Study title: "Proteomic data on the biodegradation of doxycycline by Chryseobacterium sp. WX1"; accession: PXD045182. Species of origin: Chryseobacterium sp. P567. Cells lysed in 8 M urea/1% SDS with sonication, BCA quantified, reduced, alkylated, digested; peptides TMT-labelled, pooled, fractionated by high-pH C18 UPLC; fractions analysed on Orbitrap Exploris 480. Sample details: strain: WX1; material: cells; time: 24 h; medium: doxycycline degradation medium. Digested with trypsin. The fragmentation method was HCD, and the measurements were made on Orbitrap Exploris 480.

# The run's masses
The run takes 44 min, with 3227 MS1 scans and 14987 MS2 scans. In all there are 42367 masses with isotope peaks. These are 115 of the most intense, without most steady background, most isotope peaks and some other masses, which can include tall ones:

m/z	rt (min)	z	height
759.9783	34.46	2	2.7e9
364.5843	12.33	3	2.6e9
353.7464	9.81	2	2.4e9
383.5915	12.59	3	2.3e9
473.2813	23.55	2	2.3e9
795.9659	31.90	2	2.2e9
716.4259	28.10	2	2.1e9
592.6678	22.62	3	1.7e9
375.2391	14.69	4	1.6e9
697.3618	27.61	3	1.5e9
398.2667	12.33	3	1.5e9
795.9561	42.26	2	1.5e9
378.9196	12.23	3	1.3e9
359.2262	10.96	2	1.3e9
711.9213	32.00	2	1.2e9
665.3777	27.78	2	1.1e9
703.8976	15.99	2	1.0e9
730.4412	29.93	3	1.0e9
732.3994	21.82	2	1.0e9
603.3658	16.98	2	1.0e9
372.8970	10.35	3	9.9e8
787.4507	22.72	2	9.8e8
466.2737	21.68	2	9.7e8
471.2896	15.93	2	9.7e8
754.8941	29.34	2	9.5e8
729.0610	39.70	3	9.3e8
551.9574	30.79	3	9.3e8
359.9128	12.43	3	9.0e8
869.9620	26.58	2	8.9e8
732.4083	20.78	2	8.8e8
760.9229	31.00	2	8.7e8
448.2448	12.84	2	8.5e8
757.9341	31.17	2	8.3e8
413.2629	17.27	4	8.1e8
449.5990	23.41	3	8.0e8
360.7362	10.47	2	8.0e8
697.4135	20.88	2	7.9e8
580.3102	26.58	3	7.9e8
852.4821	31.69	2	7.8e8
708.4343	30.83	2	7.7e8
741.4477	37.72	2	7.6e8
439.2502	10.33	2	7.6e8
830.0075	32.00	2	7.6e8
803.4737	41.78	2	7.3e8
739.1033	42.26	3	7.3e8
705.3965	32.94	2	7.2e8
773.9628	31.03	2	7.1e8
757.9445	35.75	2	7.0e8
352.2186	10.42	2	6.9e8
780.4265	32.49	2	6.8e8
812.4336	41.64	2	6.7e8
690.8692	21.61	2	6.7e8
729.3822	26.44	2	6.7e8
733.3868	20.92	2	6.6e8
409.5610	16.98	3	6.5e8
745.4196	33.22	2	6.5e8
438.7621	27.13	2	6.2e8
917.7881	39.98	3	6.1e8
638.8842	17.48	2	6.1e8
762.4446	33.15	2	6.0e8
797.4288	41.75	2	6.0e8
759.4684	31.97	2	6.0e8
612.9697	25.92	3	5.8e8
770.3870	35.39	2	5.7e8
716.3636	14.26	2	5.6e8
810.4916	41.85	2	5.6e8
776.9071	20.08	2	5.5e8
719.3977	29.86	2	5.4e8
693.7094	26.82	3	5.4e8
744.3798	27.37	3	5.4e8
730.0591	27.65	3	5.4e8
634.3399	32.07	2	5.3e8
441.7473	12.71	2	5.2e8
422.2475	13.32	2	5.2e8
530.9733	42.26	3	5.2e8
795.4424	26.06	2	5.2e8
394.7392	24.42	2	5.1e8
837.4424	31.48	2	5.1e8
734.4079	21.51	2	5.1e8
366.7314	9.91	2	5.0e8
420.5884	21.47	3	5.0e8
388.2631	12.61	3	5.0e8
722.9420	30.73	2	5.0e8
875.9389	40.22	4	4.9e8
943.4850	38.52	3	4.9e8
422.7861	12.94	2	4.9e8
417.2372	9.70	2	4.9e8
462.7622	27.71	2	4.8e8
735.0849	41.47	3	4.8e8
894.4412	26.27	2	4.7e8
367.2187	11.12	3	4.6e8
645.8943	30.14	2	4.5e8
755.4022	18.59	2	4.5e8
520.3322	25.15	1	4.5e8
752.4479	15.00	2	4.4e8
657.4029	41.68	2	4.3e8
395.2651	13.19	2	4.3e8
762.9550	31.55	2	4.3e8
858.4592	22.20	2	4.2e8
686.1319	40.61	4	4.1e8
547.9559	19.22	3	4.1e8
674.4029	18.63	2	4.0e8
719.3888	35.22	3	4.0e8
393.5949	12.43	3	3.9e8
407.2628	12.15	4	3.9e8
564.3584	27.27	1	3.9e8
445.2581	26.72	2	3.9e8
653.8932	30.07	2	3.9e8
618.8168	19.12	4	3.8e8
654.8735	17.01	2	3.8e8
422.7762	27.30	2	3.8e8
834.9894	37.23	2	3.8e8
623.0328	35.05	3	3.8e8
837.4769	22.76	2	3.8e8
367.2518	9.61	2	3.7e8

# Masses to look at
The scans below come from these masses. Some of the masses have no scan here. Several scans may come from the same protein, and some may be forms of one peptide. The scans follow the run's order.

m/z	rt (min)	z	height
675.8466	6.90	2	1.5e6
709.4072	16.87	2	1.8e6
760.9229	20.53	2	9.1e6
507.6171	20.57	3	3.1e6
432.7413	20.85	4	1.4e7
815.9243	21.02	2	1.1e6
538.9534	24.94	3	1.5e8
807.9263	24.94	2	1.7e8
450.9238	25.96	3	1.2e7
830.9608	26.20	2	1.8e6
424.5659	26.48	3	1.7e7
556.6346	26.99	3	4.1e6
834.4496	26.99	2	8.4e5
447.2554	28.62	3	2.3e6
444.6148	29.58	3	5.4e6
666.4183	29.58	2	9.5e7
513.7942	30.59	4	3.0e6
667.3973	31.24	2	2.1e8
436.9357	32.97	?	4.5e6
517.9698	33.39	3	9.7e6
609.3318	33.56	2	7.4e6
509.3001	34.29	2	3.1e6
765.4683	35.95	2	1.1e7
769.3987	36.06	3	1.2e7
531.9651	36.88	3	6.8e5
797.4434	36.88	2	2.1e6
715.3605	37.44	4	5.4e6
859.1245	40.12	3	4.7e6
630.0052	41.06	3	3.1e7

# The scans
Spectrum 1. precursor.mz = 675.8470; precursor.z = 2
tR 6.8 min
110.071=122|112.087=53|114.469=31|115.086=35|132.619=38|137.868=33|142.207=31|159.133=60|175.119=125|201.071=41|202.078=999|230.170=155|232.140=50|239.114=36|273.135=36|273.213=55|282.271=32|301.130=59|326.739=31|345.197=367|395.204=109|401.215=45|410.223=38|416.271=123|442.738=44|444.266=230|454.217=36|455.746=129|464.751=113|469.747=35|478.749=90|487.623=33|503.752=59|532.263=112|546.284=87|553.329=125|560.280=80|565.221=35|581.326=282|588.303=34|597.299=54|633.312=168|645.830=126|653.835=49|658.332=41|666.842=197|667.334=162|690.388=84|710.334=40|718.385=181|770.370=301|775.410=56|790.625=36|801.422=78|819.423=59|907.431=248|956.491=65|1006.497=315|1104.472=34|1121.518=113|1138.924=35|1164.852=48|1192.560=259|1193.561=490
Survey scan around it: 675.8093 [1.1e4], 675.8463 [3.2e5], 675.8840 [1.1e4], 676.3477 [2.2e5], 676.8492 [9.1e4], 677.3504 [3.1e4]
Assignment: (+229.16)-DVHHTHYGR
Reliability: confident, 99%
Protein: DNA-directed RNA polymerase subunit beta (rpoB, A0A1Z3W4T4, Chryseobacterium indologenes)
Peak labels:
| m/z | ion |
|---|---|
| 110.071 | H immonium |
| 112.087 | R-17 immonium |
| 175.119 | y1 |
| 230.170 | intact tag |
| 232.140 | y2 |
| 239.114 | HT internal |
| 273.135 | HY-28 internal |
| 301.130 | HY internal |
| 345.197 | b1 |
| 395.204 | y3 |
| 401.215 | b5-18(2+) |
| 410.223 | b5(2+) |
| 416.271 | a2 |
| 444.266 | b2 |
| 454.217 | y7(2+) |
| 469.747 | b6-18(2+) |
| 478.749 | b6(2+) |
| 503.752 | y8(2+) |
| 532.263 | y4 |
| 553.329 | a3 |
| 560.280 | b7(2+) |
| 581.326 | b3 |
| 633.312 | y5 |
| 666.842 | p-18(2+) |
| 667.334 | p-17(2+) |
| 690.388 | a4 |
| 718.385 | b4 |
| 770.370 | y6 |
| 801.422 | b5-18 |
| 907.431 | y7 |
| 956.491 | b6 |
| 1006.497 | y8 |

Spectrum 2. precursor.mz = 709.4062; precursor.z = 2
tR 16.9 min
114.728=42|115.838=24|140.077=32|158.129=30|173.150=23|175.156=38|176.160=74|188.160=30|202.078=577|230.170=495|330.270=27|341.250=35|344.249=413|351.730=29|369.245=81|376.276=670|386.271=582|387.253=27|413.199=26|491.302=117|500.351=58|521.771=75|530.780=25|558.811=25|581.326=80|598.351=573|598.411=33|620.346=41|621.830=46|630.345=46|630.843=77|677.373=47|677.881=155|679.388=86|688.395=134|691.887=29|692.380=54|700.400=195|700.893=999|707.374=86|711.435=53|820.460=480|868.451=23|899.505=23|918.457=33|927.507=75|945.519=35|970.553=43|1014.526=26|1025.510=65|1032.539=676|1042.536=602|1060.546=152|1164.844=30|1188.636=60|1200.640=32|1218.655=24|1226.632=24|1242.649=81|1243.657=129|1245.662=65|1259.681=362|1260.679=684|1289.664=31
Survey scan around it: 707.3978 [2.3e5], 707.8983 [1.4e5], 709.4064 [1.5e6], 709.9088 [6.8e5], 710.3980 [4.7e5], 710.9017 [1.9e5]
Assignment: (+229.16)-RPDLSEDK(+229.16)
Reliability: confident, 99%
Protein: PorT family protein (EU348_10865, A0A411DMR1, Chryseobacterium indologenes)
Peak labels:
| m/z | ion |
|---|---|
| 230.170 | intact tag |
| 376.276 | y1 |
| 386.271 | b1 |
| 413.199 | PDLS internal |
| 491.302 | y2 |
| 521.771 | b7(2+) |
| 581.326 | b3-17 |
| 598.351 | b3 |
| 620.346 | y3 |
| 700.400 | p-18(2+) |
| 700.893 | p-17(2+) |
| 707.374 | y4 |
| 711.435 | b4 |
| 820.460 | y5 |
| 918.457 | y6-17 |
| 927.507 | b6 |
| 1014.526 | y7-18 |
| 1025.510 | b7-17 |
| 1032.539 | y7 |
| 1042.536 | b7 |

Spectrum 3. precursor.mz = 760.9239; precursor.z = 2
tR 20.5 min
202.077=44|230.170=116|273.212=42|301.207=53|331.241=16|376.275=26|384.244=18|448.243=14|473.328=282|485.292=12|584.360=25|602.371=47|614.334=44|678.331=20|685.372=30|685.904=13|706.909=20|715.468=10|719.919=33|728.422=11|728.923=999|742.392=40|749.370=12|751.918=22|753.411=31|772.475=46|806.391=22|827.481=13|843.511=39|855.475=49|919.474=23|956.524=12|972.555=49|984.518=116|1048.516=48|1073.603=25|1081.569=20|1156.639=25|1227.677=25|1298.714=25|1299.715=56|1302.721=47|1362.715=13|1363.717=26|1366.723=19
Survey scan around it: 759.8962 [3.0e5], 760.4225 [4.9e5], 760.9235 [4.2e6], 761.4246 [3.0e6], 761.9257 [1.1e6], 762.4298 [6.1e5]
Assignment: (+229.16)-AM(+15.99)TEAGIEPK(+229.16)
Reliability: confident, 99%
Protein: Peptidase T (pepT, A0A411DRV4, Chryseobacterium indologenes)
Peak labels:
| m/z | ion |
|---|---|
| 230.170 | intact tag |
| 273.212 | a1 |
| 301.207 | b1 |
| 376.275 | y1 |
| 384.244 | b2-64 |
| 448.243 | b2 |
| 473.328 | y2 |
| 485.292 | b3-64 |
| 584.360 | y3-18 |
| 602.371 | y3 |
| 614.334 | b4-64 |
| 678.331 | b4 |
| 685.372 | b5-64 |
| 728.923 | p-64(2+) |
| 742.392 | b6-64 |
| 749.370 | b5 |
| 751.918 | p-18(2+) |
| 772.475 | y5 |
| 806.391 | b6 |
| 843.511 | y6 |
| 855.475 | b7-64 |
| 919.474 | b7 |
| 972.555 | y7 |
| 984.518 | b8-64 |
| 1048.516 | b8 |
| 1073.603 | y8 |
| 1081.569 | b9-64 |
| 1156.639 | y9-64 |

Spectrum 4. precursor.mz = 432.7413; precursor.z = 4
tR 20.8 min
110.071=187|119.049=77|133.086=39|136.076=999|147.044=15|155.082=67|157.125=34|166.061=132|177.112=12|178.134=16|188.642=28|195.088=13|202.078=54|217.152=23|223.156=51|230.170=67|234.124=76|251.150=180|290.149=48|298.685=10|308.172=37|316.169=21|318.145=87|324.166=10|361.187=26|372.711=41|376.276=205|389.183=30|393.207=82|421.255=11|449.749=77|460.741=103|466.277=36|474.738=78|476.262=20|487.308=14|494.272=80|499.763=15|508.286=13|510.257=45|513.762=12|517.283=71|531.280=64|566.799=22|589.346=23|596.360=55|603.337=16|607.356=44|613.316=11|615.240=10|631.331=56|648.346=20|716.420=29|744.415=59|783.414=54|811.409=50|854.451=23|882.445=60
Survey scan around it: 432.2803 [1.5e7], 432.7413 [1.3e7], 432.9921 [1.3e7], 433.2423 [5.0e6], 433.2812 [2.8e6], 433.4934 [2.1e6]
Assignment: IHGLSVHPGYAYGK(+229.16)
Reliability: confident, 99%
Protein: Peptidase T (pepT, A0A411DRV4, Chryseobacterium indologenes)
Peak labels:
| m/z | ion |
|---|---|
| 110.071 | H immonium |
| 136.076 | Y immonium |
| 155.082 | PG internal |
| 188.642 | y1(2+) |
| 195.088 | HG internal |
| 217.152 | y2(2+) |
| 223.156 | a2 |
| 230.170 | intact tag |
| 251.150 | b2 |
| 298.685 | y3(2+) |
| 308.172 | b3 |
| 318.145 | PGY internal |
| 324.166 | SVH internal |
| 372.711 | b7(2+) |
| 376.276 | y1 |
| 389.183 | PGYA internal |
| 421.255 | b4 |
| 449.749 | b9(2+) |
| 508.286 | b5 |
| 531.280 | b10(2+) |
| 566.799 | b11(2+) |
| 589.346 | b6-18 |
| 596.360 | y3 |
| 607.356 | b6 |
| 716.420 | a7 |
| 744.415 | b7 |

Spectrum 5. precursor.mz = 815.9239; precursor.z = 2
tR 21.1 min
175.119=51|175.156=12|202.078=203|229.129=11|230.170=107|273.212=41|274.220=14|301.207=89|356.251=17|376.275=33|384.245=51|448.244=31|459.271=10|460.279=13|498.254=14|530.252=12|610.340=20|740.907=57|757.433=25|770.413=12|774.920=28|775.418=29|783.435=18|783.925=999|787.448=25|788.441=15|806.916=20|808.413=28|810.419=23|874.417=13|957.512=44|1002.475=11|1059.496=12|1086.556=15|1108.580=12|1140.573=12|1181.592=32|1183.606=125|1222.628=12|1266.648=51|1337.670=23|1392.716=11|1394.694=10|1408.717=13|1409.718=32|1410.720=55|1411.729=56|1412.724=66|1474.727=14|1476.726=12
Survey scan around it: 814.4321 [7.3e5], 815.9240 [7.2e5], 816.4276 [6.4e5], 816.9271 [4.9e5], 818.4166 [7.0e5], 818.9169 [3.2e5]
Assignment: (+229.16)-AM(+15.99)PEAEQGLNVAR
Reliability: confident, 99%
Protein: acetyl-CoA C-acyltransferase (AOB46_11045, A0A0N0ZWS6, Chryseobacterium indologenes)
Peak labels:
| m/z | ion |
|---|---|
| 175.119 | y1 |
| 229.129 | y2-17 |
| 230.170 | intact tag |
| 273.212 | a1 |
| 301.207 | b1 |
| 384.245 | b2-64 |
| 448.244 | b2 |
| 459.271 | y4 |
| 610.340 | b4-64 |
| 757.433 | y7 |
| 783.925 | p-64(2+) |
| 806.916 | p-18(2+) |
| 810.419 | b6-64 |
| 874.417 | b6 |
| 957.512 | y9 |
| 1002.475 | b7 |
| 1059.496 | b8 |
| 1086.556 | y10 |
| 1108.580 | b9-64 |
| 1183.606 | y11 |
| 1222.628 | b10-64 |
| 1266.648 | y12-64 |

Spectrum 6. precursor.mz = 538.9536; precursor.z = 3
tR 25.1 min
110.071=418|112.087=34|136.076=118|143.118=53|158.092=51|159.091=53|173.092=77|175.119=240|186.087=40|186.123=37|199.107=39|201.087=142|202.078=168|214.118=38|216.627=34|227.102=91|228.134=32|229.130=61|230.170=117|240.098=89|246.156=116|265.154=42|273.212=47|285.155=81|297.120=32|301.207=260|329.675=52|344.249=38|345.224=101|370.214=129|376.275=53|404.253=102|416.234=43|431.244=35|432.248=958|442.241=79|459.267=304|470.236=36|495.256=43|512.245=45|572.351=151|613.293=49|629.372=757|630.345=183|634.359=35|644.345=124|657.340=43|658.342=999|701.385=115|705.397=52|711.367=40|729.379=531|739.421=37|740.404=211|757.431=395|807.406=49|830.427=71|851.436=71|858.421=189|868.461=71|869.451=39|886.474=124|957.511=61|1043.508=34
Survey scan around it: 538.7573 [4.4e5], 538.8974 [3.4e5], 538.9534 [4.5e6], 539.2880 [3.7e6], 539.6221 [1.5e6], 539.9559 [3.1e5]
Compared with scan 5, this peptide measures about 15.99 Da lighter. Shared peaks include that scan's b1, y1, y4, y7 and y9. Shifted by that mass: scan 5's b2 to 432.248, b6 to 858.421, b8 to 1043.508.
Assignment: (+229.16)-AMPEAEQGLNVAR
Reliability: confident, 99%
Protein: acetyl-CoA C-acyltransferase (AOB46_11045, A0A0N0ZWS6, Chryseobacterium indologenes)
Peak labels:
| m/z | ion |
|---|---|
| 112.087 | R-17 immonium |
| 158.092 | y1-17 |
| 173.092 | EA-28 internal |
| 175.119 | y1 |
| 186.087 | QG internal |
| 186.123 | NV-28 internal |
| 199.107 | PE-28 internal |
| 201.087 | EA internal |
| 214.118 | NV internal |
| 227.102 | PE internal |
| 228.134 | LN internal |
| 229.130 | y2-17 |
| 230.170 | intact tag |
| 246.156 | y2 |
| 273.212 | a1 |
| 285.155 | GLN internal |
| 301.207 | b1 |
| 345.224 | y3 |
| 404.253 | a2 |
| 432.248 | b2 |
| 442.241 | y4-17 |
| 459.267 | y4 |
| 572.351 | y5 |
| 629.372 | y6 |
| 630.345 | a4 |
| 658.342 | b4 |
| 701.385 | a5 |
| 711.367 | b5-18 |
| 729.379 | b5 |
| 740.404 | y7-17 |
| 757.431 | y7 |
| 830.427 | a6 |
| 858.421 | b6 |
| 868.461 | y8-18 |
| 869.451 | y8-17 |
| 886.474 | y8 |
| 957.511 | y9 |
| 1043.508 | b8 |

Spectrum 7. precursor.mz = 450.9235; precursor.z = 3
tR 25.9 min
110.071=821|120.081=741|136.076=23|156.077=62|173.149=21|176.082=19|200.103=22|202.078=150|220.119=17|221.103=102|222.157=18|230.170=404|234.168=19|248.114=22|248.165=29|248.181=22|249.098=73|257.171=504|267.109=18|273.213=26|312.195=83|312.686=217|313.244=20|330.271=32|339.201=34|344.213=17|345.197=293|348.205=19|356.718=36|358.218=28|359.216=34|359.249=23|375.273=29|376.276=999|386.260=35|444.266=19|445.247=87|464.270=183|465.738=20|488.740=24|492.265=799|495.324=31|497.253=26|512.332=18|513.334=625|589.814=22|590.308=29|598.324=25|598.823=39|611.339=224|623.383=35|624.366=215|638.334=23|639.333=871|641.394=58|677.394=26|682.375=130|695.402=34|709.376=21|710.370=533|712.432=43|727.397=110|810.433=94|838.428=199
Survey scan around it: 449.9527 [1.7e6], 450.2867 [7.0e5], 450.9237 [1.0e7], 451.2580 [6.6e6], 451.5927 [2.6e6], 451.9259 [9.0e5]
Assignment: (+229.16)-DFFAQHK(+229.16)
Reliability: confident, 99%
Protein: Type 1 glutamine amidotransferase (EU348_09865, A0A411DM82, Chryseobacterium indologenes)
Peak labels:
| m/z | ion |
|---|---|
| 110.071 | H immonium |
| 120.081 | F immonium |
| 200.103 | AQ internal |
| 230.170 | intact tag |
| 257.171 | y2(2+) |
| 312.686 | y3-17(2+) |
| 345.197 | b1 |
| 348.205 | y4-17(2+) |
| 356.718 | y4(2+) |
| 359.249 | y1-17 |
| 376.276 | y1 |
| 445.247 | p-17(3+) |
| 464.270 | a2 |
| 492.265 | b2 |
| 495.324 | y2-18 |
| 513.334 | y2 |
| 611.339 | a3 |
| 623.383 | y3-18 |
| 624.366 | y3-17 |
| 639.333 | b3 |
| 641.394 | y3 |
| 682.375 | a4 |
| 695.402 | y4-17 |
| 710.370 | b4 |
| 712.432 | y4 |
| 810.433 | a5 |
| 838.428 | b5 |

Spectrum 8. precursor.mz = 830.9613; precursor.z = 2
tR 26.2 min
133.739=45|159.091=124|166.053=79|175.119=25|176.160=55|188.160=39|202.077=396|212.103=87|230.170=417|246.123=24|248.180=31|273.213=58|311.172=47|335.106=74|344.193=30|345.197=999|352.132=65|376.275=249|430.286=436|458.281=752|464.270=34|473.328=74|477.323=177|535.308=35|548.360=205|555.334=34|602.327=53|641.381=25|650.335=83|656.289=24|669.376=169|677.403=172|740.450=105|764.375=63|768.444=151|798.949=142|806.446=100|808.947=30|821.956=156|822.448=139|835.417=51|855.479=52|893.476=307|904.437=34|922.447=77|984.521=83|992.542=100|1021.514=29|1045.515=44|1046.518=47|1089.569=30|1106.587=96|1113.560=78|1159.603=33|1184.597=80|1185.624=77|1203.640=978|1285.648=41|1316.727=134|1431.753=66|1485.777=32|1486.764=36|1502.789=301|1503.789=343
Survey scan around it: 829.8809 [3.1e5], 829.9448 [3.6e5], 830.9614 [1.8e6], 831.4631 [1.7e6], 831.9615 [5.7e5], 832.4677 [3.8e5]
Assignment: (+229.16)-DIPNVSEEATK(+229.16)
Reliability: confident, 99%
Protein: DNA-directed RNA polymerase subunit beta (rpoB, A0A1Z3W4T4, Chryseobacterium indologenes)
Peak labels:
| m/z | ion |
|---|---|
| 212.103 | PN internal |
| 230.170 | intact tag |
| 311.172 | PNV internal |
| 345.197 | b1 |
| 376.275 | y1 |
| 430.286 | a2 |
| 458.281 | b2 |
| 477.323 | y2 |
| 548.360 | y3 |
| 555.334 | b3 |
| 602.327 | y9(2+) |
| 641.381 | a4 |
| 656.289 | PNVSEE internal |
| 669.376 | b4 |
| 677.403 | y4 |
| 740.450 | a5 |
| 768.444 | b5 |
| 806.446 | y5 |
| 821.956 | p-18(2+) |
| 822.448 | p-17(2+) |
| 855.479 | b6 |
| 893.476 | y6 |
| 984.521 | b7 |
| 992.542 | y7 |
| 1089.569 | y8-17 |
| 1106.587 | y8 |
| 1113.560 | b8 |
| 1184.597 | b9 |
| 1185.624 | y9-18 |
| 1203.640 | y9 |
| 1285.648 | b10 |
| 1316.727 | y10 |

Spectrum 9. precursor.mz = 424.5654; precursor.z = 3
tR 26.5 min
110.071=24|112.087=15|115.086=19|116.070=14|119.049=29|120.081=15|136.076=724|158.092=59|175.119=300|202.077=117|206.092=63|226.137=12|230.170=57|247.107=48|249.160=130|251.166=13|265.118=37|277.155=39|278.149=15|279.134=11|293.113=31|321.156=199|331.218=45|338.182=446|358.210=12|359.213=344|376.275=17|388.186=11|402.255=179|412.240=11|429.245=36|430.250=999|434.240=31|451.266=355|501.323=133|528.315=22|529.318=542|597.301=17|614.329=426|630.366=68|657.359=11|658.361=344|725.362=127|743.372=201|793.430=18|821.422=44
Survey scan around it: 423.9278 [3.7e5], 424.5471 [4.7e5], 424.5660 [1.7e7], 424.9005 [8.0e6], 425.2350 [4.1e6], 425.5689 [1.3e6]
Assignment: (+229.16)-EAVEYIYR
Reliability: confident, 99%
Protein: DNA-directed RNA polymerase subunit beta (rpoB, A0A1Z3W4T4, Chryseobacterium indologenes)
Peak labels:
| m/z | ion |
|---|---|
| 112.087 | R-17 immonium |
| 136.076 | Y immonium |
| 158.092 | y1-17 |
| 175.119 | y1 |
| 226.137 | y3(2+) |
| 230.170 | intact tag |
| 249.160 | YI-28 internal |
| 265.118 | EY-28 internal |
| 277.155 | YI internal |
| 293.113 | EY internal |
| 321.156 | y2-17 |
| 331.218 | a1 |
| 338.182 | y2 |
| 359.213 | b1 |
| 402.255 | a2 |
| 412.240 | b2-18 |
| 430.250 | b2 |
| 434.240 | y3-17 |
| 451.266 | y3 |
| 501.323 | a3 |
| 529.318 | b3 |
| 597.301 | y4-17 |
| 614.329 | y4 |
| 630.366 | a4 |
| 658.361 | b4 |
| 725.362 | y5-18 |
| 743.372 | y5 |
| 793.430 | a5 |
| 821.422 | b5 |

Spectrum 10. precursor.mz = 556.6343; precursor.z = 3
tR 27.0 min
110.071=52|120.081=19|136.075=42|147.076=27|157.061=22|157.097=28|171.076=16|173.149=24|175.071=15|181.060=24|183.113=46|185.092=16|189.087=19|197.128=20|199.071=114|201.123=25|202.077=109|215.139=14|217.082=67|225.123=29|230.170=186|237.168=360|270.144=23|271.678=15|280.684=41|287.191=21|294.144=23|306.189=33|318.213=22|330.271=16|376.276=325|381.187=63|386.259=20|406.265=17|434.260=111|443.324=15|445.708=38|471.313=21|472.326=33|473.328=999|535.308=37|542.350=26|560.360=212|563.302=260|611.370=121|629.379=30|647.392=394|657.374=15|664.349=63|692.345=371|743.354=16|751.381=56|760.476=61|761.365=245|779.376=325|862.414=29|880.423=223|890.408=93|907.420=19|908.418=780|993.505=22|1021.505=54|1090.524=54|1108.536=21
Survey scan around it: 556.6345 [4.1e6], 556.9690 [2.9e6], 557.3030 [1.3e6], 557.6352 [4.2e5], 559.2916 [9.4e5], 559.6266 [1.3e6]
Assignment: (+229.16)-GFEESELSSPK(+229.16)
Reliability: confident, 99%
Protein: Type 1 glutamine amidotransferase (EU348_09865, A0A411DM82, Chryseobacterium indologenes)
Peak labels:
| m/z | ion |
|---|---|
| 120.081 | F immonium |
| 147.076 | SS-28 internal |
| 157.061 | SS-18 internal |
| 157.097 | SP-28 internal |
| 175.071 | SS internal |
| 183.113 | LS-18 internal |
| 185.092 | SP internal |
| 189.087 | ES-28 internal |
| 199.071 | ES-18 internal |
| 201.123 | LS internal |
| 217.082 | ES internal |
| 230.170 | intact tag |
| 237.168 | y2(2+) |
| 271.678 | y3-18(2+) |
| 280.684 | y3(2+) |
| 287.191 | b1 |
| 376.276 | y1 |
| 406.265 | a2 |
| 434.260 | b2 |
| 473.328 | y2 |
| 535.308 | a3 |
| 542.350 | y3-18 |
| 560.360 | y3 |
| 563.302 | b3 |
| 629.379 | y4-18 |
| 647.392 | y4 |
| 664.349 | a4 |
| 692.345 | b4 |
| 751.381 | a5 |
| 760.476 | y5 |
| 761.365 | b5-18 |
| 779.376 | b5 |
| 880.423 | a6 |
| 890.408 | b6-18 |
| 908.418 | b6 |
| 993.505 | a7 |
| 1021.505 | b7 |
| 1090.524 | b8-18 |
| 1108.536 | b8 |

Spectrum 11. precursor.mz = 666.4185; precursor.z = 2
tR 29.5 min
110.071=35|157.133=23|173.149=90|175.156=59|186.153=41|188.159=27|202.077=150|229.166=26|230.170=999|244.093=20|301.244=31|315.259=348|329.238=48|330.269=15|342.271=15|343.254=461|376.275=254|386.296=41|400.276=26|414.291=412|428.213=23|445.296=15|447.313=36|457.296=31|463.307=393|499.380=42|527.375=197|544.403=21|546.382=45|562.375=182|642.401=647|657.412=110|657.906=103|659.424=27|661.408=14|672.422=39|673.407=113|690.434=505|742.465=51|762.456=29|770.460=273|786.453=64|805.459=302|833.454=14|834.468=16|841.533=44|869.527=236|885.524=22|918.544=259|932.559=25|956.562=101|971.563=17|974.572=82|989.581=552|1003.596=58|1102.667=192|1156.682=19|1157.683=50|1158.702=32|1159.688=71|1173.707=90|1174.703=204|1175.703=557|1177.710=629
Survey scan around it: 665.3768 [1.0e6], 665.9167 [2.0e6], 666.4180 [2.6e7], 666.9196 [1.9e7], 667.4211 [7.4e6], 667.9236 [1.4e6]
Assignment: (+229.16)-VAGLTDVAK(+229.16)
Reliability: fairly confident, 90%
Protein: PorT family protein (EU348_10865, A0A411DMR1, Chryseobacterium indologenes)
Peak labels:
| m/z | ion |
|---|---|
| 230.170 | intact tag |
| 301.244 | a1 |
| 329.238 | b1 |
| 376.275 | y1 |
| 400.276 | b2 |
| 447.313 | y2 |
| 457.296 | b3 |
| 546.382 | y3 |
| 657.412 | p-18(2+) |
| 657.906 | p-17(2+) |
| 661.408 | y4 |
| 762.456 | y5 |
| 786.453 | b6 |
| 885.524 | b7 |
| 932.559 | y7 |
| 956.562 | b8 |
| 1003.596 | y8 |

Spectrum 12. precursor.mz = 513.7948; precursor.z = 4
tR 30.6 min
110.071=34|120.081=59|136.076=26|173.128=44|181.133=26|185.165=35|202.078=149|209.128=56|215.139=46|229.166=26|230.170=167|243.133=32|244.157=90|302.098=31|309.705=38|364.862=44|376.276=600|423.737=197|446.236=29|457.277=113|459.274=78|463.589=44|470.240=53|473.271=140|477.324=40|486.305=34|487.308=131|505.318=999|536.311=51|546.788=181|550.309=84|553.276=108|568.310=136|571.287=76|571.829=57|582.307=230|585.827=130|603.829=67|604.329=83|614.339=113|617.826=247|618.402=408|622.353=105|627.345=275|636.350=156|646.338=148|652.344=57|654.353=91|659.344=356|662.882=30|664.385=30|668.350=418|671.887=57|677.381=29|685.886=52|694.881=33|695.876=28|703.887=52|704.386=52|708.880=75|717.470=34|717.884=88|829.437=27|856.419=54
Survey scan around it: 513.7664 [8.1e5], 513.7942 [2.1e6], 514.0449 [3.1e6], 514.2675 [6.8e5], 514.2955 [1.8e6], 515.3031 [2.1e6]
Assignment: (+229.16)-FTRPDVM(+15.99)AATVIEK(+229.16)
Reliability: confident, 99%
Protein: acetyl-CoA C-acyltransferase (AOB46_11045, A0A0N0ZWS6, Chryseobacterium indologenes)
Peak labels:
| m/z | ion |
|---|---|
| 120.081 | F immonium |
| 215.139 | IE-28 internal |
| 230.170 | intact tag |
| 243.133 | IE internal |
| 244.157 | y2-18(2+) |
| 309.705 | y3(2+) |
| 376.276 | y1 |
| 423.737 | b5(2+) |
| 473.271 | b6(2+) |
| 487.308 | y2-18 |
| 505.318 | y2 |
| 546.788 | b7(2+) |
| 582.307 | b8(2+) |
| 617.826 | b9(2+) |
| 618.402 | y3 |
| 659.344 | b10-18(2+) |
| 668.350 | b10(2+) |
| 708.880 | b11-18(2+) |
| 717.470 | y4 |
| 717.884 | b11(2+) |
| 829.437 | b5-17 |

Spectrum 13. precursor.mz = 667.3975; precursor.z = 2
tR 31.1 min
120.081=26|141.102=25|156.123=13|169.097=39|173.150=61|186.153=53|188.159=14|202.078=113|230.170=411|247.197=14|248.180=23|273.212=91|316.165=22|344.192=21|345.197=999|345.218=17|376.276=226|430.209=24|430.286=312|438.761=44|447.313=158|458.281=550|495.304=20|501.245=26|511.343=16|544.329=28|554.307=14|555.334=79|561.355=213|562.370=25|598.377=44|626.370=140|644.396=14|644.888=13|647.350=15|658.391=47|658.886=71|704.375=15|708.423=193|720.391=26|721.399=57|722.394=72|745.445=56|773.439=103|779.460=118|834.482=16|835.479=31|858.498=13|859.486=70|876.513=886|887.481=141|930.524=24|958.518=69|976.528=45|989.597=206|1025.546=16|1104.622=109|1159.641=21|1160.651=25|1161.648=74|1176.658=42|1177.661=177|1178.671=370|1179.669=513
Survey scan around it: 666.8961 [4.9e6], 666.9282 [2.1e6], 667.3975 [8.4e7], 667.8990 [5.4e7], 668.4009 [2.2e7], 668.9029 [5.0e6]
Assignment: (+229.16)-DLPAFNAK(+229.16)
Reliability: confident, 99%
Protein: Type 1 glutamine amidotransferase (EU348_09865, A0A411DM82, Chryseobacterium indologenes)
Peak labels:
| m/z | ion |
|---|---|
| 120.081 | F immonium |
| 141.102 | PA-28 internal |
| 169.097 | PA internal |
| 230.170 | intact tag |
| 316.165 | PAF internal |
| 345.197 | b1 |
| 376.276 | y1 |
| 430.209 | PAFN internal |
| 430.286 | a2 |
| 438.761 | y6(2+) |
| 447.313 | y2 |
| 458.281 | b2 |
| 495.304 | y7(2+) |
| 501.245 | PAFNA internal |
| 544.329 | y3-17 |
| 555.334 | b3 |
| 561.355 | y3 |
| 598.377 | a4 |
| 626.370 | b4 |
| 658.391 | p-18(2+) |
| 658.886 | p-17(2+) |
| 708.423 | y4 |
| 745.445 | a5 |
| 773.439 | b5 |
| 779.460 | y5 |
| 859.486 | y6-17 |
| 876.513 | y6 |
| 887.481 | b6 |
| 930.524 | a7 |
| 958.518 | b7 |
| 989.597 | y7 |

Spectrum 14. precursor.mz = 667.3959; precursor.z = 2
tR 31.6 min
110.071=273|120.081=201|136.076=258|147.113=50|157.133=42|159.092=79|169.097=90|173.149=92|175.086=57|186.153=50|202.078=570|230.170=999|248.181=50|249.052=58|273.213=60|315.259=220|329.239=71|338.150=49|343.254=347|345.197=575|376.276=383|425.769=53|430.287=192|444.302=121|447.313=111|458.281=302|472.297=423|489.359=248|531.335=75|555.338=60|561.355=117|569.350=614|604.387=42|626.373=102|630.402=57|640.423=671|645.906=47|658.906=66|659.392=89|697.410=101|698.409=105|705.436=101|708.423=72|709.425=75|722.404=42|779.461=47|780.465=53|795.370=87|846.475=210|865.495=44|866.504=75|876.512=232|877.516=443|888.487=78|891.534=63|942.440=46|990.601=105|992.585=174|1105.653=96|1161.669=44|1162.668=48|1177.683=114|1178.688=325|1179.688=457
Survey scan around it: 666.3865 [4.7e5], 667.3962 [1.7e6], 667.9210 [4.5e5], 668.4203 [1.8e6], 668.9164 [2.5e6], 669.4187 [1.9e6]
Same precursor as scan 13. Shared peaks include that scan's b3, b4, y1, y2, y3, y4, y5 and y6.
Assignment: (+229.16)-DLPAFNAK(+229.16)
Reliability: confident, 99%
Protein: Type 1 glutamine amidotransferase (EU348_09865, A0A411DM82, Chryseobacterium indologenes)
Peak labels:
| m/z | ion |
|---|---|
| 120.081 | F immonium |
| 230.170 | intact tag |
| 345.197 | b1 |
| 376.276 | y1 |
| 430.287 | a2 |
| 447.313 | y2 |
| 458.281 | b2 |
| 555.338 | b3 |
| 561.355 | y3 |
| 626.373 | b4 |
| 708.423 | y4 |
| 779.461 | y5 |
| 876.512 | y6 |

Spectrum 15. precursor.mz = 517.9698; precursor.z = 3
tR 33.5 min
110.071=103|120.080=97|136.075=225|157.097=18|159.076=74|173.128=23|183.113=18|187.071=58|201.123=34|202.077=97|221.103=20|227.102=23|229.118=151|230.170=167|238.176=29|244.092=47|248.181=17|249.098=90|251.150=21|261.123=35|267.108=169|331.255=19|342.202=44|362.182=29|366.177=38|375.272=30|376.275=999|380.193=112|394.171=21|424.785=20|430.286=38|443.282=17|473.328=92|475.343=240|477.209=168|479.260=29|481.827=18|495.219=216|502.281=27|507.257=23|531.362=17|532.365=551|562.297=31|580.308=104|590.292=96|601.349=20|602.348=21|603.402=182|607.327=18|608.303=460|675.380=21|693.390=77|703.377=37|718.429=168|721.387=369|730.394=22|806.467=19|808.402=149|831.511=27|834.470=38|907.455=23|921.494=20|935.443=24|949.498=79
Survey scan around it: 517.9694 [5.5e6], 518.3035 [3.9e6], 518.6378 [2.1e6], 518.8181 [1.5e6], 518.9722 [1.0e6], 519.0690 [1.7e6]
Assignment: EHLDLILDAGVK(+229.16)
Reliability: confident, 99%
Protein: DNA-directed RNA polymerase subunit beta (rpoB, A0A1Z3W4T4, Chryseobacterium indologenes)
Peak labels:
| m/z | ion |
|---|---|
| 110.071 | H immonium |
| 157.097 | GV internal |
| 159.076 | DA-28 internal |
| 187.071 | DA internal |
| 201.123 | LD-28 internal |
| 229.118 | LD internal |
| 230.170 | intact tag |
| 238.176 | y2(2+) |
| 244.092 | DAG internal |
| 249.098 | b2-18 |
| 251.150 | HL internal |
| 267.108 | b2 |
| 342.202 | LDL internal |
| 362.182 | b3-18 |
| 366.177 | HLD internal |
| 376.275 | y1 |
| 380.193 | b3 |
| 475.343 | y2 |
| 477.209 | b4-18 |
| 479.260 | HLDL internal |
| 495.219 | b4 |
| 532.365 | y3 |
| 580.308 | a5 |
| 590.292 | b5-18 |
| 603.402 | y4 |
| 608.303 | b5 |
| 693.390 | a6 |
| 703.377 | b6-18 |
| 718.429 | y5 |
| 721.387 | b6 |
| 831.511 | y6 |
| 834.470 | b7 |
| 949.498 | b8 |

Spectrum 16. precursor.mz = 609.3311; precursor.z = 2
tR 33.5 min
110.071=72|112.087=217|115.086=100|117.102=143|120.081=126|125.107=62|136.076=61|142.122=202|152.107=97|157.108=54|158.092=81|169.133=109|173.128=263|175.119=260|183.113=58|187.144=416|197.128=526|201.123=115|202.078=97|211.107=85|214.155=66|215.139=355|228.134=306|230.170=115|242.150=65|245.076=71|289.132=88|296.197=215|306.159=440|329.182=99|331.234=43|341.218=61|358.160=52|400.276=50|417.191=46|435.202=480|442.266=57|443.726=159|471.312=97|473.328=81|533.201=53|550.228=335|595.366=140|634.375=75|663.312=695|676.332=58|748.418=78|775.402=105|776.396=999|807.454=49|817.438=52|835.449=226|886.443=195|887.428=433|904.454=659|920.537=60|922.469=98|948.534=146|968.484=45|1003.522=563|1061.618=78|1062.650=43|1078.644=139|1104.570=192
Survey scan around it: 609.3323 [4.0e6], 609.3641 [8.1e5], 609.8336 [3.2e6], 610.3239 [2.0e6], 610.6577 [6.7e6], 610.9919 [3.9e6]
Assignment: LTVQLLDEMR
Reliability: confident, 99%
Protein: acetyl-CoA C-acyltransferase (AOB46_11045, A0A0N0ZWS6, Chryseobacterium indologenes)
Peak labels:
| m/z | ion |
|---|---|
| 112.087 | R-17 immonium |
| 157.108 | y1-18 |
| 158.092 | y1-17 |
| 173.128 | TV-28 internal |
| 175.119 | y1 |
| 183.113 | TV-18 internal |
| 187.144 | a2 |
| 197.128 | b2-18 |
| 201.123 | TV internal |
| 214.155 | QL-28 internal |
| 215.139 | b2 |
| 228.134 | VQ internal |
| 242.150 | QL internal |
| 245.076 | DE internal |
| 289.132 | y2-17 |
| 296.197 | b3-18 |
| 306.159 | y2 |
| 329.182 | TVQ internal |
| 341.218 | VQL internal |
| 358.160 | LDE internal |
| 417.191 | y3-18 |
| 435.202 | y3 |
| 442.266 | b4 |
| 443.726 | y7-18(2+) |
| 533.201 | y4-17 |
| 550.228 | y4 |
| 663.312 | y5 |
| 776.396 | y6 |
| 886.443 | y7-18 |
| 887.428 | y7-17 |
| 904.454 | y7 |
| 1003.522 | y8 |
| 1104.570 | y9 |

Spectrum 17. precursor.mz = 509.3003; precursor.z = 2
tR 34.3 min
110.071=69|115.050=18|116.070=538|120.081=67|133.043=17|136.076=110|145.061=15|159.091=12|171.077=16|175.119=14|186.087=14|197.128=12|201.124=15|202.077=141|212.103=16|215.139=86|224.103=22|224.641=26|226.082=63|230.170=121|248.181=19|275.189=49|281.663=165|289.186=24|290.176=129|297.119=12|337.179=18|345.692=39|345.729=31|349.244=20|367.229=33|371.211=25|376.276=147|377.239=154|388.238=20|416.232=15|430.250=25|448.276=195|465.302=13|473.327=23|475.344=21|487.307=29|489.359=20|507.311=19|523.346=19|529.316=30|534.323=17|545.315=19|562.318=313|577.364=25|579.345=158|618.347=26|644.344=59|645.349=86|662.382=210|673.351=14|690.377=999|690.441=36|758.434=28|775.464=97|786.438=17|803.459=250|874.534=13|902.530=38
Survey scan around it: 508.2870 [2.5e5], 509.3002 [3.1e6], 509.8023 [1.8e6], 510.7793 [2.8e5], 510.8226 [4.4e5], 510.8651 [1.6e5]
Assignment: (+229.16)-FANQIVP
Reliability: confident, 99%
Protein: acetyl-CoA C-acyltransferase (AOB46_11045, A0A0N0ZWS6, Chryseobacterium indologenes)
Peak labels:
| m/z | ion |
|---|---|
| 116.070 | y1 |
| 120.081 | F immonium |
| 186.087 | AN internal |
| 197.128 | y2-18 |
| 215.139 | y2 |
| 230.170 | intact tag |
| 349.244 | a1 |
| 377.239 | b1 |
| 448.276 | b2 |
| 534.323 | a3 |
| 562.318 | b3 |
| 662.382 | a4 |
| 673.351 | b4-17 |
| 690.377 | b4 |
| 775.464 | a5 |
| 786.438 | b5-17 |
| 803.459 | b5 |
| 874.534 | a6 |
| 902.530 | b6 |

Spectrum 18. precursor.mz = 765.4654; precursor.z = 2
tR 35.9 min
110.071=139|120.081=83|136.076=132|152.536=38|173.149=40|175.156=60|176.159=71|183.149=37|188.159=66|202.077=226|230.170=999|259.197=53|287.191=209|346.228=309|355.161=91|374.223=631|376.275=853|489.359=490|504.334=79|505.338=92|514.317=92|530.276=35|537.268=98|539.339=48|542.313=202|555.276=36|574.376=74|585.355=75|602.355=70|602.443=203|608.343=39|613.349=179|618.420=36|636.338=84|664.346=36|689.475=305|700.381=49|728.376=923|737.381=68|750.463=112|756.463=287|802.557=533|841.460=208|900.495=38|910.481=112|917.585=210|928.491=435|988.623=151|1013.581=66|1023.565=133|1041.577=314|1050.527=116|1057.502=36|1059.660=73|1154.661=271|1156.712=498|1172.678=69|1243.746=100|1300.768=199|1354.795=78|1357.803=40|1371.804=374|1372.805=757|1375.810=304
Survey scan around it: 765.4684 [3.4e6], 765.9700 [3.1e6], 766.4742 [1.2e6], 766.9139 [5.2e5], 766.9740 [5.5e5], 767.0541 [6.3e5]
Assignment: (+229.16)-GSPAADLSILK(+229.16)
Reliability: confident, 99%
Protein: SCP domain-containing protein (EU348_15680, A0A411DQ95, Chryseobacterium indologenes)
Peak labels:
| m/z | ion |
|---|---|
| 230.170 | intact tag |
| 259.197 | a1 |
| 287.191 | b1 |
| 346.228 | a2 |
| 355.161 | PAAD internal |
| 374.223 | b2 |
| 376.275 | y1 |
| 489.359 | y2 |
| 514.317 | a4 |
| 542.313 | b4 |
| 555.276 | PAADLS internal |
| 585.355 | a5 |
| 602.443 | y3 |
| 613.349 | b5 |
| 689.475 | y4 |
| 700.381 | a6 |
| 728.376 | b6 |
| 756.463 | p-18(2+) |
| 802.557 | y5 |
| 841.460 | b7 |
| 900.495 | a8 |
| 910.481 | b8-18 |
| 917.585 | y6 |
| 928.491 | b8 |
| 988.623 | y7 |
| 1013.581 | a9 |
| 1023.565 | b9-18 |
| 1041.577 | b9 |
| 1059.660 | y8 |
| 1154.661 | b10 |
| 1156.712 | y9 |
| 1243.746 | y10 |

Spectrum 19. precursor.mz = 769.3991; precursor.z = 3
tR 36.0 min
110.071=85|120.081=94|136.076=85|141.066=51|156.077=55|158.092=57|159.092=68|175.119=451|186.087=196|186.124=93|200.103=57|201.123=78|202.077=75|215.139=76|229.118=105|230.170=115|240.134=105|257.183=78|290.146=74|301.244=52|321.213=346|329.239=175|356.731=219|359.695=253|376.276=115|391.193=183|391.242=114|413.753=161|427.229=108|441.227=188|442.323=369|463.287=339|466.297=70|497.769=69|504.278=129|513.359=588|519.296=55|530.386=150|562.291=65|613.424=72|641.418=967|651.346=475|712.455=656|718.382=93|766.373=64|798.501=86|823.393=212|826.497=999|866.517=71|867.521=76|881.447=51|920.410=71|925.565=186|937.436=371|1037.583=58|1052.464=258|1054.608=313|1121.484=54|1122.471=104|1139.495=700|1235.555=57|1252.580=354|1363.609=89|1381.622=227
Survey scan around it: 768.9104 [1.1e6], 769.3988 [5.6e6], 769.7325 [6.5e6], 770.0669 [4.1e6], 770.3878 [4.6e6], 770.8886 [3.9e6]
Assignment: (+229.16)-VIAQANVELSDNGDFLTDR
Reliability: confident, 99%
Protein: DNA-directed RNA polymerase subunit beta (rpoB, A0A1Z3W4T4, Chryseobacterium indologenes)
Peak labels:
| m/z | ion |
|---|---|
| 120.081 | F immonium |
| 158.092 | y1-17 |
| 175.119 | y1 |
| 186.087 | AN internal |
| 200.103 | AQ internal |
| 201.123 | LS internal |
| 215.139 | LT internal |
| 229.118 | VE internal |
| 230.170 | intact tag |
| 290.146 | y2 |
| 301.244 | a1 |
| 329.239 | b1 |
| 391.193 | y3 |
| 442.323 | b2 |
| 504.278 | y4 |
| 513.359 | b3 |
| 613.424 | a4 |
| 641.418 | b4 |
| 651.346 | y5 |
| 712.455 | b5 |
| 766.373 | y6 |
| 798.501 | a6 |
| 823.393 | y7 |
| 826.497 | b6 |
| 920.410 | y8-17 |
| 925.565 | b7 |
| 937.436 | y8 |
| 1037.583 | b8-17 |
| 1052.464 | y9 |
| 1054.608 | b8 |
| 1121.484 | y10-18 |
| 1122.471 | y10-17 |
| 1139.495 | y10 |
| 1235.555 | y11-17 |
| 1252.580 | y11 |
| 1363.609 | y12-18 |
| 1381.622 | y12 |

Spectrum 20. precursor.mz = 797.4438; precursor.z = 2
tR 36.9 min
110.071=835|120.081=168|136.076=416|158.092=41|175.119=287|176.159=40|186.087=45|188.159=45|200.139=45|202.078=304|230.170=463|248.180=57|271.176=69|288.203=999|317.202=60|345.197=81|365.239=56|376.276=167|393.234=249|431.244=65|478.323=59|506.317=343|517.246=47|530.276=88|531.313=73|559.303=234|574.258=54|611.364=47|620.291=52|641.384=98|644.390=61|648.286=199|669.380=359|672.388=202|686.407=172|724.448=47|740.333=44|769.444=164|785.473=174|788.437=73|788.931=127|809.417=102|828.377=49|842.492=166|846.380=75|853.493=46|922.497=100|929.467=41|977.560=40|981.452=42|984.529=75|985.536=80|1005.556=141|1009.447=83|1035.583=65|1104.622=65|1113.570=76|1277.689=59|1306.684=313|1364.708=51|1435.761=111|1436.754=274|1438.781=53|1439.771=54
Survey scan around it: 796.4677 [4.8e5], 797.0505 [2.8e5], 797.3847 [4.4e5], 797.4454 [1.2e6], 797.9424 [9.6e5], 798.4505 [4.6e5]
Assignment: (+229.16)-SNQILGYVSDLR
Reliability: confident, 99%
Protein: Adenosine kinase (EU348_09925, A0A411DMC6, Chryseobacterium indologenes)
Peak labels:
| m/z | ion |
|---|---|
| 136.076 | Y immonium |
| 158.092 | y1-17 |
| 175.119 | y1 |
| 230.170 | intact tag |
| 271.176 | y2-17 |
| 288.203 | y2 |
| 317.202 | b1 |
| 431.244 | b2 |
| 531.313 | a3 |
| 559.303 | b3 |
| 644.390 | a4 |
| 672.388 | b4 |
| 785.473 | b5 |
| 788.437 | p-18(2+) |
| 788.931 | p-17(2+) |
| 809.417 | y7 |
| 842.492 | b6 |
| 922.497 | y8 |
| 977.560 | a7 |
| 1005.556 | b7 |
| 1035.583 | y9 |
| 1104.622 | b8 |
| 1277.689 | y11 |
| 1306.684 | b10 |

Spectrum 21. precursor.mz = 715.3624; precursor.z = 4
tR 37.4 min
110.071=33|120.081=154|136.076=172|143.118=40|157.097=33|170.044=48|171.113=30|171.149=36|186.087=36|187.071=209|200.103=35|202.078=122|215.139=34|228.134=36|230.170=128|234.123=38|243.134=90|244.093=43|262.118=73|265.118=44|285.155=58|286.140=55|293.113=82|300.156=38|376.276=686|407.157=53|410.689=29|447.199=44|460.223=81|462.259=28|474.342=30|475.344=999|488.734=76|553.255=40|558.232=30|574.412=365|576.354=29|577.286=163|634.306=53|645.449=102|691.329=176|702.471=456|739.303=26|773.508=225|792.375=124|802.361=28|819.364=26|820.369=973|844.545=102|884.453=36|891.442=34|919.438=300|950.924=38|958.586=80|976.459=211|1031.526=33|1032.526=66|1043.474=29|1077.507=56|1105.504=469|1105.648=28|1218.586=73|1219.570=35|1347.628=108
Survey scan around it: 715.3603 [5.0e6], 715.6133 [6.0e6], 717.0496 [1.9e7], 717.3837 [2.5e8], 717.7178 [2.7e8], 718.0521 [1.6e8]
Assignment: (+229.16)-TMDGGEVGELEYENFNAAGAVVK(+229.16)
Reliability: confident, 99%
Protein: a variant or close relative of Peptidase T (pepT, A0A411DRV4, Chryseobacterium indologenes)
Peak labels:
| m/z | ion |
|---|---|
| 120.081 | F immonium |
| 136.076 | Y immonium |
| 143.118 | AV-28 internal |
| 157.097 | VG internal |
| 171.113 | AV internal |
| 186.087 | NA internal |
| 187.071 | GE internal |
| 200.103 | AAG internal |
| 215.139 | EL-28 internal |
| 228.134 | GAV internal |
| 230.170 | intact tag |
| 234.123 | NF-28 internal |
| 243.134 | EL internal |
| 244.093 | EN internal |
| 262.118 | NF internal |
| 265.118 | EY-28 internal |
| 286.140 | GEV internal |
| 293.113 | EY internal |
| 300.156 | GEL internal |
| 376.276 | y1 |
| 407.157 | YEN internal |
| 447.199 | NFNA internal |
| 462.259 | b2 |
| 475.344 | y2 |
| 574.412 | y3 |
| 577.286 | b3 |
| 634.306 | b4 |
| 645.449 | y4 |
| 691.329 | b5 |
| 702.471 | y5 |
| 773.508 | y6 |
| 792.375 | a6 |
| 802.361 | b6-18 |
| 820.369 | b6 |
| 844.545 | y7 |
| 891.442 | a7 |
| 919.438 | b7 |
| 958.586 | y8 |
| 976.459 | b8 |
| 1077.507 | a9 |
| 1105.504 | b9 |
| 1105.648 | y9 |
| 1218.586 | b10 |
| 1347.628 | b11 |

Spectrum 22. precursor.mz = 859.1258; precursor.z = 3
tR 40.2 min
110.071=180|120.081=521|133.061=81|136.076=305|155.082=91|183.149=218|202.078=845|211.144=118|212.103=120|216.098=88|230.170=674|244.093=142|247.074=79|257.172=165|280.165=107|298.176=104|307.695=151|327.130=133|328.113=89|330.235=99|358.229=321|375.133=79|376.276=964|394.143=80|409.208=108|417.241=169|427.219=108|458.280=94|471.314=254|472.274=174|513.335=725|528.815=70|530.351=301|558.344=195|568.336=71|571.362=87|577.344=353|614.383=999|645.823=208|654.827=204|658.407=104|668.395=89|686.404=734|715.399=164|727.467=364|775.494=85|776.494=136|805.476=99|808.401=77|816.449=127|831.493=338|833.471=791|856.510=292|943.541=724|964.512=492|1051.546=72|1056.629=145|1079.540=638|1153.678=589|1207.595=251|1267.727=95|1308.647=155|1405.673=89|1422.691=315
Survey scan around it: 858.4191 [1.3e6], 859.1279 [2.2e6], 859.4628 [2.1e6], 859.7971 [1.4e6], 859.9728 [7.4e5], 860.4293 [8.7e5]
Assignment: (+229.16)-QLSQFMDQTNPLSEITHK(+229.16)
Reliability: confident, 99%
Protein: DNA-directed RNA polymerase subunit beta (rpoB, A0A1Z3W4T4, Chryseobacterium indologenes)
Peak labels:
| m/z | ion |
|---|---|
| 110.071 | H immonium |
| 120.081 | F immonium |
| 183.149 | PL-28 internal |
| 211.144 | PL internal |
| 212.103 | NP internal |
| 216.098 | SQ internal |
| 230.170 | intact tag |
| 244.093 | DQ internal |
| 247.074 | MD internal |
| 257.172 | y2(2+) |
| 280.165 | PLS-18 internal |
| 298.176 | PLS internal |
| 307.695 | y3(2+) |
| 330.235 | a1 |
| 358.229 | b1 |
| 375.133 | MDQ internal |
| 376.276 | y1 |
| 394.143 | FMD internal |
| 427.219 | PLSE internal |
| 471.314 | b2 |
| 472.274 | y6(2+) |
| 513.335 | y2 |
| 528.815 | y7(2+) |
| 530.351 | a3 |
| 558.344 | b3 |
| 568.336 | y8-18(2+) |
| 577.344 | y8(2+) |
| 614.383 | y3 |
| 658.407 | a4 |
| 668.395 | b4-18 |
| 686.404 | b4 |
| 727.467 | y4 |
| 805.476 | a5 |
| 816.449 | b5-17 |
| 833.471 | b5 |
| 856.510 | y5 |
| 943.541 | y6 |
| 964.512 | b6 |
| 1051.546 | a7 |
| 1056.629 | y7 |
| 1079.540 | b7 |
| 1153.678 | y8 |
| 1207.595 | b8 |
| 1267.727 | y9 |
| 1308.647 | b9 |
| 1405.673 | b10-17 |
| 1422.691 | b10 |

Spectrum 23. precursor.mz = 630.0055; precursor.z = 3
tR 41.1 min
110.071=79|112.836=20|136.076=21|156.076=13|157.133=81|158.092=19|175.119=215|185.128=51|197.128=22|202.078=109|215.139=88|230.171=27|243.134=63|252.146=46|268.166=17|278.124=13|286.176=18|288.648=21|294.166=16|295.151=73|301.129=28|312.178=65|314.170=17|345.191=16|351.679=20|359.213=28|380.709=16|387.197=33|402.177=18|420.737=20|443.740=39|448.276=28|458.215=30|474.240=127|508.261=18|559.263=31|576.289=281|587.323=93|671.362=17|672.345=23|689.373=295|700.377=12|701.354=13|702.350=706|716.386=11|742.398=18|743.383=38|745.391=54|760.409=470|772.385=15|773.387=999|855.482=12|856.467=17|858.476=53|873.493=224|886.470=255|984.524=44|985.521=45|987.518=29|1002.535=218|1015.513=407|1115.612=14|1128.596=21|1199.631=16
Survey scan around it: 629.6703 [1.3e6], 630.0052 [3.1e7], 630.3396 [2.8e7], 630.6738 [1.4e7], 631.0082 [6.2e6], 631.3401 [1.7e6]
Assignment: (+229.16)-EDLDAIEIALTYHR
Reliability: confident, 99%
Protein: ParB/RepB/Spo0J family partition protein (EG352_20925, A0A5R9PPI8, Chryseobacterium indologenes)
Peak labels:
| m/z | ion |
|---|---|
| 110.071 | H immonium |
| 136.076 | Y immonium |
| 157.133 | AI-28 internal |
| 158.092 | y1-17 |
| 175.119 | y1 |
| 185.128 | AI internal |
| 197.128 | LT-18 internal |
| 215.139 | LT internal |
| 230.171 | intact tag |
| 243.134 | IE internal |
| 268.166 | ALT-18 internal |
| 286.176 | ALT internal |
| 288.648 | y4(2+) |
| 294.166 | y2-18 |
| 295.151 | y2-17 |
| 301.129 | YH internal |
| 312.178 | y2 |
| 314.170 | AIE internal |
| 345.191 | y5(2+) |
| 359.213 | b1 |
| 380.709 | y6(2+) |
| 402.177 | TYH internal |
| 458.215 | y3-17 |
| 474.240 | b2 |
| 559.263 | y4-17 |
| 576.289 | y4 |
| 587.323 | b3 |
| 671.362 | y5-18 |
| 672.345 | y5-17 |
| 689.373 | y5 |
| 702.350 | b4 |
| 742.398 | y6-18 |
| 743.383 | y6-17 |
| 745.391 | a5 |
| 760.409 | y6 |
| 773.387 | b5 |
| 855.482 | y7-18 |
| 856.467 | y7-17 |
| 858.476 | a6 |
| 873.493 | y7 |
| 886.470 | b6 |
| 984.524 | y8-18 |
| 985.521 | y8-18+i |
| 987.518 | a7 |
| 1002.535 | y8 |
| 1015.513 | b7 |
| 1115.612 | y9 |
| 1128.596 | b8 |
| 1199.631 | b9 |

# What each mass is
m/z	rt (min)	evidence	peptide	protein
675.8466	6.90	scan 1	(+229.16)-DVHHTHYGR	rpoB
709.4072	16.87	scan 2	(+229.16)-RPDLSEDK(+229.16)	PorT family protein (A0A411DMR1)
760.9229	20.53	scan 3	(+229.16)-AM(+15.99)TEAGIEPK(+229.16)	pepT
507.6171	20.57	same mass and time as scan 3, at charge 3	(+229.16)-AM(+15.99)TEAGIEPK(+229.16)	pepT
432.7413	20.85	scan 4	IHGLSVHPGYAYGK(+229.16)	pepT
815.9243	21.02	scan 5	(+229.16)-AM(+15.99)PEAEQGLNVAR	acetyl-CoA C-acyltransferase (A0A0N0ZWS6)
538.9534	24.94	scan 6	(+229.16)-AMPEAEQGLNVAR	acetyl-CoA C-acyltransferase (A0A0N0ZWS6)
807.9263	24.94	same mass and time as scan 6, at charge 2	(+229.16)-AMPEAEQGLNVAR	acetyl-CoA C-acyltransferase (A0A0N0ZWS6)
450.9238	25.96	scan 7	(+229.16)-DFFAQHK(+229.16)	Type 1 glutamine amidotransferase (A0A411DM82)
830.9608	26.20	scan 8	(+229.16)-DIPNVSEEATK(+229.16)	rpoB
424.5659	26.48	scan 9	(+229.16)-EAVEYIYR	rpoB
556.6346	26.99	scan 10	(+229.16)-GFEESELSSPK(+229.16)	Type 1 glutamine amidotransferase (A0A411DM82)
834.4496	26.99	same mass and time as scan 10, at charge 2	(+229.16)-GFEESELSSPK(+229.16)	Type 1 glutamine amidotransferase (A0A411DM82)
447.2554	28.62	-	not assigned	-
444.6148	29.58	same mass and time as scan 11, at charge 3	(+229.16)-VAGLTDVAK(+229.16)	PorT family protein (A0A411DMR1)
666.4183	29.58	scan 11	(+229.16)-VAGLTDVAK(+229.16)	PorT family protein (A0A411DMR1)
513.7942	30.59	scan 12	(+229.16)-FTRPDVM(+15.99)AATVIEK(+229.16)	acetyl-CoA C-acyltransferase (A0A0N0ZWS6)
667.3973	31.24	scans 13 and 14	(+229.16)-DLPAFNAK(+229.16)	Type 1 glutamine amidotransferase (A0A411DM82)
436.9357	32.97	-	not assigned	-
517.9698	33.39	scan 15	EHLDLILDAGVK(+229.16)	rpoB
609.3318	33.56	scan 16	LTVQLLDEMR	acetyl-CoA C-acyltransferase (A0A0N0ZWS6)
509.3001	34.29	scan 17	(+229.16)-FANQIVP	acetyl-CoA C-acyltransferase (A0A0N0ZWS6)
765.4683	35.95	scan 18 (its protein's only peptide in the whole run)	(+229.16)-GSPAADLSILK(+229.16)	SCP domain-containing protein (A0A411DQ95) (rests on one peptide)
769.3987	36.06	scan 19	(+229.16)-VIAQANVELSDNGDFLTDR	rpoB
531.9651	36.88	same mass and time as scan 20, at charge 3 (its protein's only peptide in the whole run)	(+229.16)-SNQILGYVSDLR	Adenosine kinase (A0A411DMC6) (rests on one peptide)
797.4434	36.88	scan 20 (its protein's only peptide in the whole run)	(+229.16)-SNQILGYVSDLR	Adenosine kinase (A0A411DMC6) (rests on one peptide)
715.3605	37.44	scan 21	(+229.16)-TMDGGEVGELEYENFNAAGAVVK(+229.16)	a variant or close relative of pepT
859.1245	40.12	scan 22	(+229.16)-QLSQFMDQTNPLSEITHK(+229.16)	rpoB
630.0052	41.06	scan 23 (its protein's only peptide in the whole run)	(+229.16)-EDLDAIEIALTYHR	ParB/RepB/Spo0J family partition protein (A0A5R9PPI8) (rests on one peptide)

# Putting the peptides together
- Scans 1, 8, 9, 15, 19 and 22: 6 peptides of DNA-directed RNA polymerase subunit beta (rpoB, A0A1Z3W4T4, Chryseobacterium indologenes). These scans cover residues 284-295, 324-331, 473-490, 512-520, 580-598 and 821-831 of its 1273 residues.
- Scans 2 and 11: 2 peptides of PorT family protein (EU348_10865, A0A411DMR1, Chryseobacterium indologenes). These scans cover residues 166-174 and 176-183 of its 197 residues.
- Scans 3, 4 and 21: 3 peptides of Peptidase T (pepT, A0A411DRV4, Chryseobacterium indologenes) or of its close relatives.
- Scans 5, 6, 12, 16 and 17: 4 peptides of acetyl-CoA C-acyltransferase (AOB46_11045, A0A0N0ZWS6, Chryseobacterium indologenes). These scans cover residues 24-37, 58-70, 186-192 and 357-366 of its 392 residues.
- Scans 7, 10, 13 and 14: 3 peptides of Type 1 glutamine amidotransferase (EU348_09865, A0A411DM82, Chryseobacterium indologenes). These scans cover residues 12-22, 95-101 and 160-167 of its 182 residues.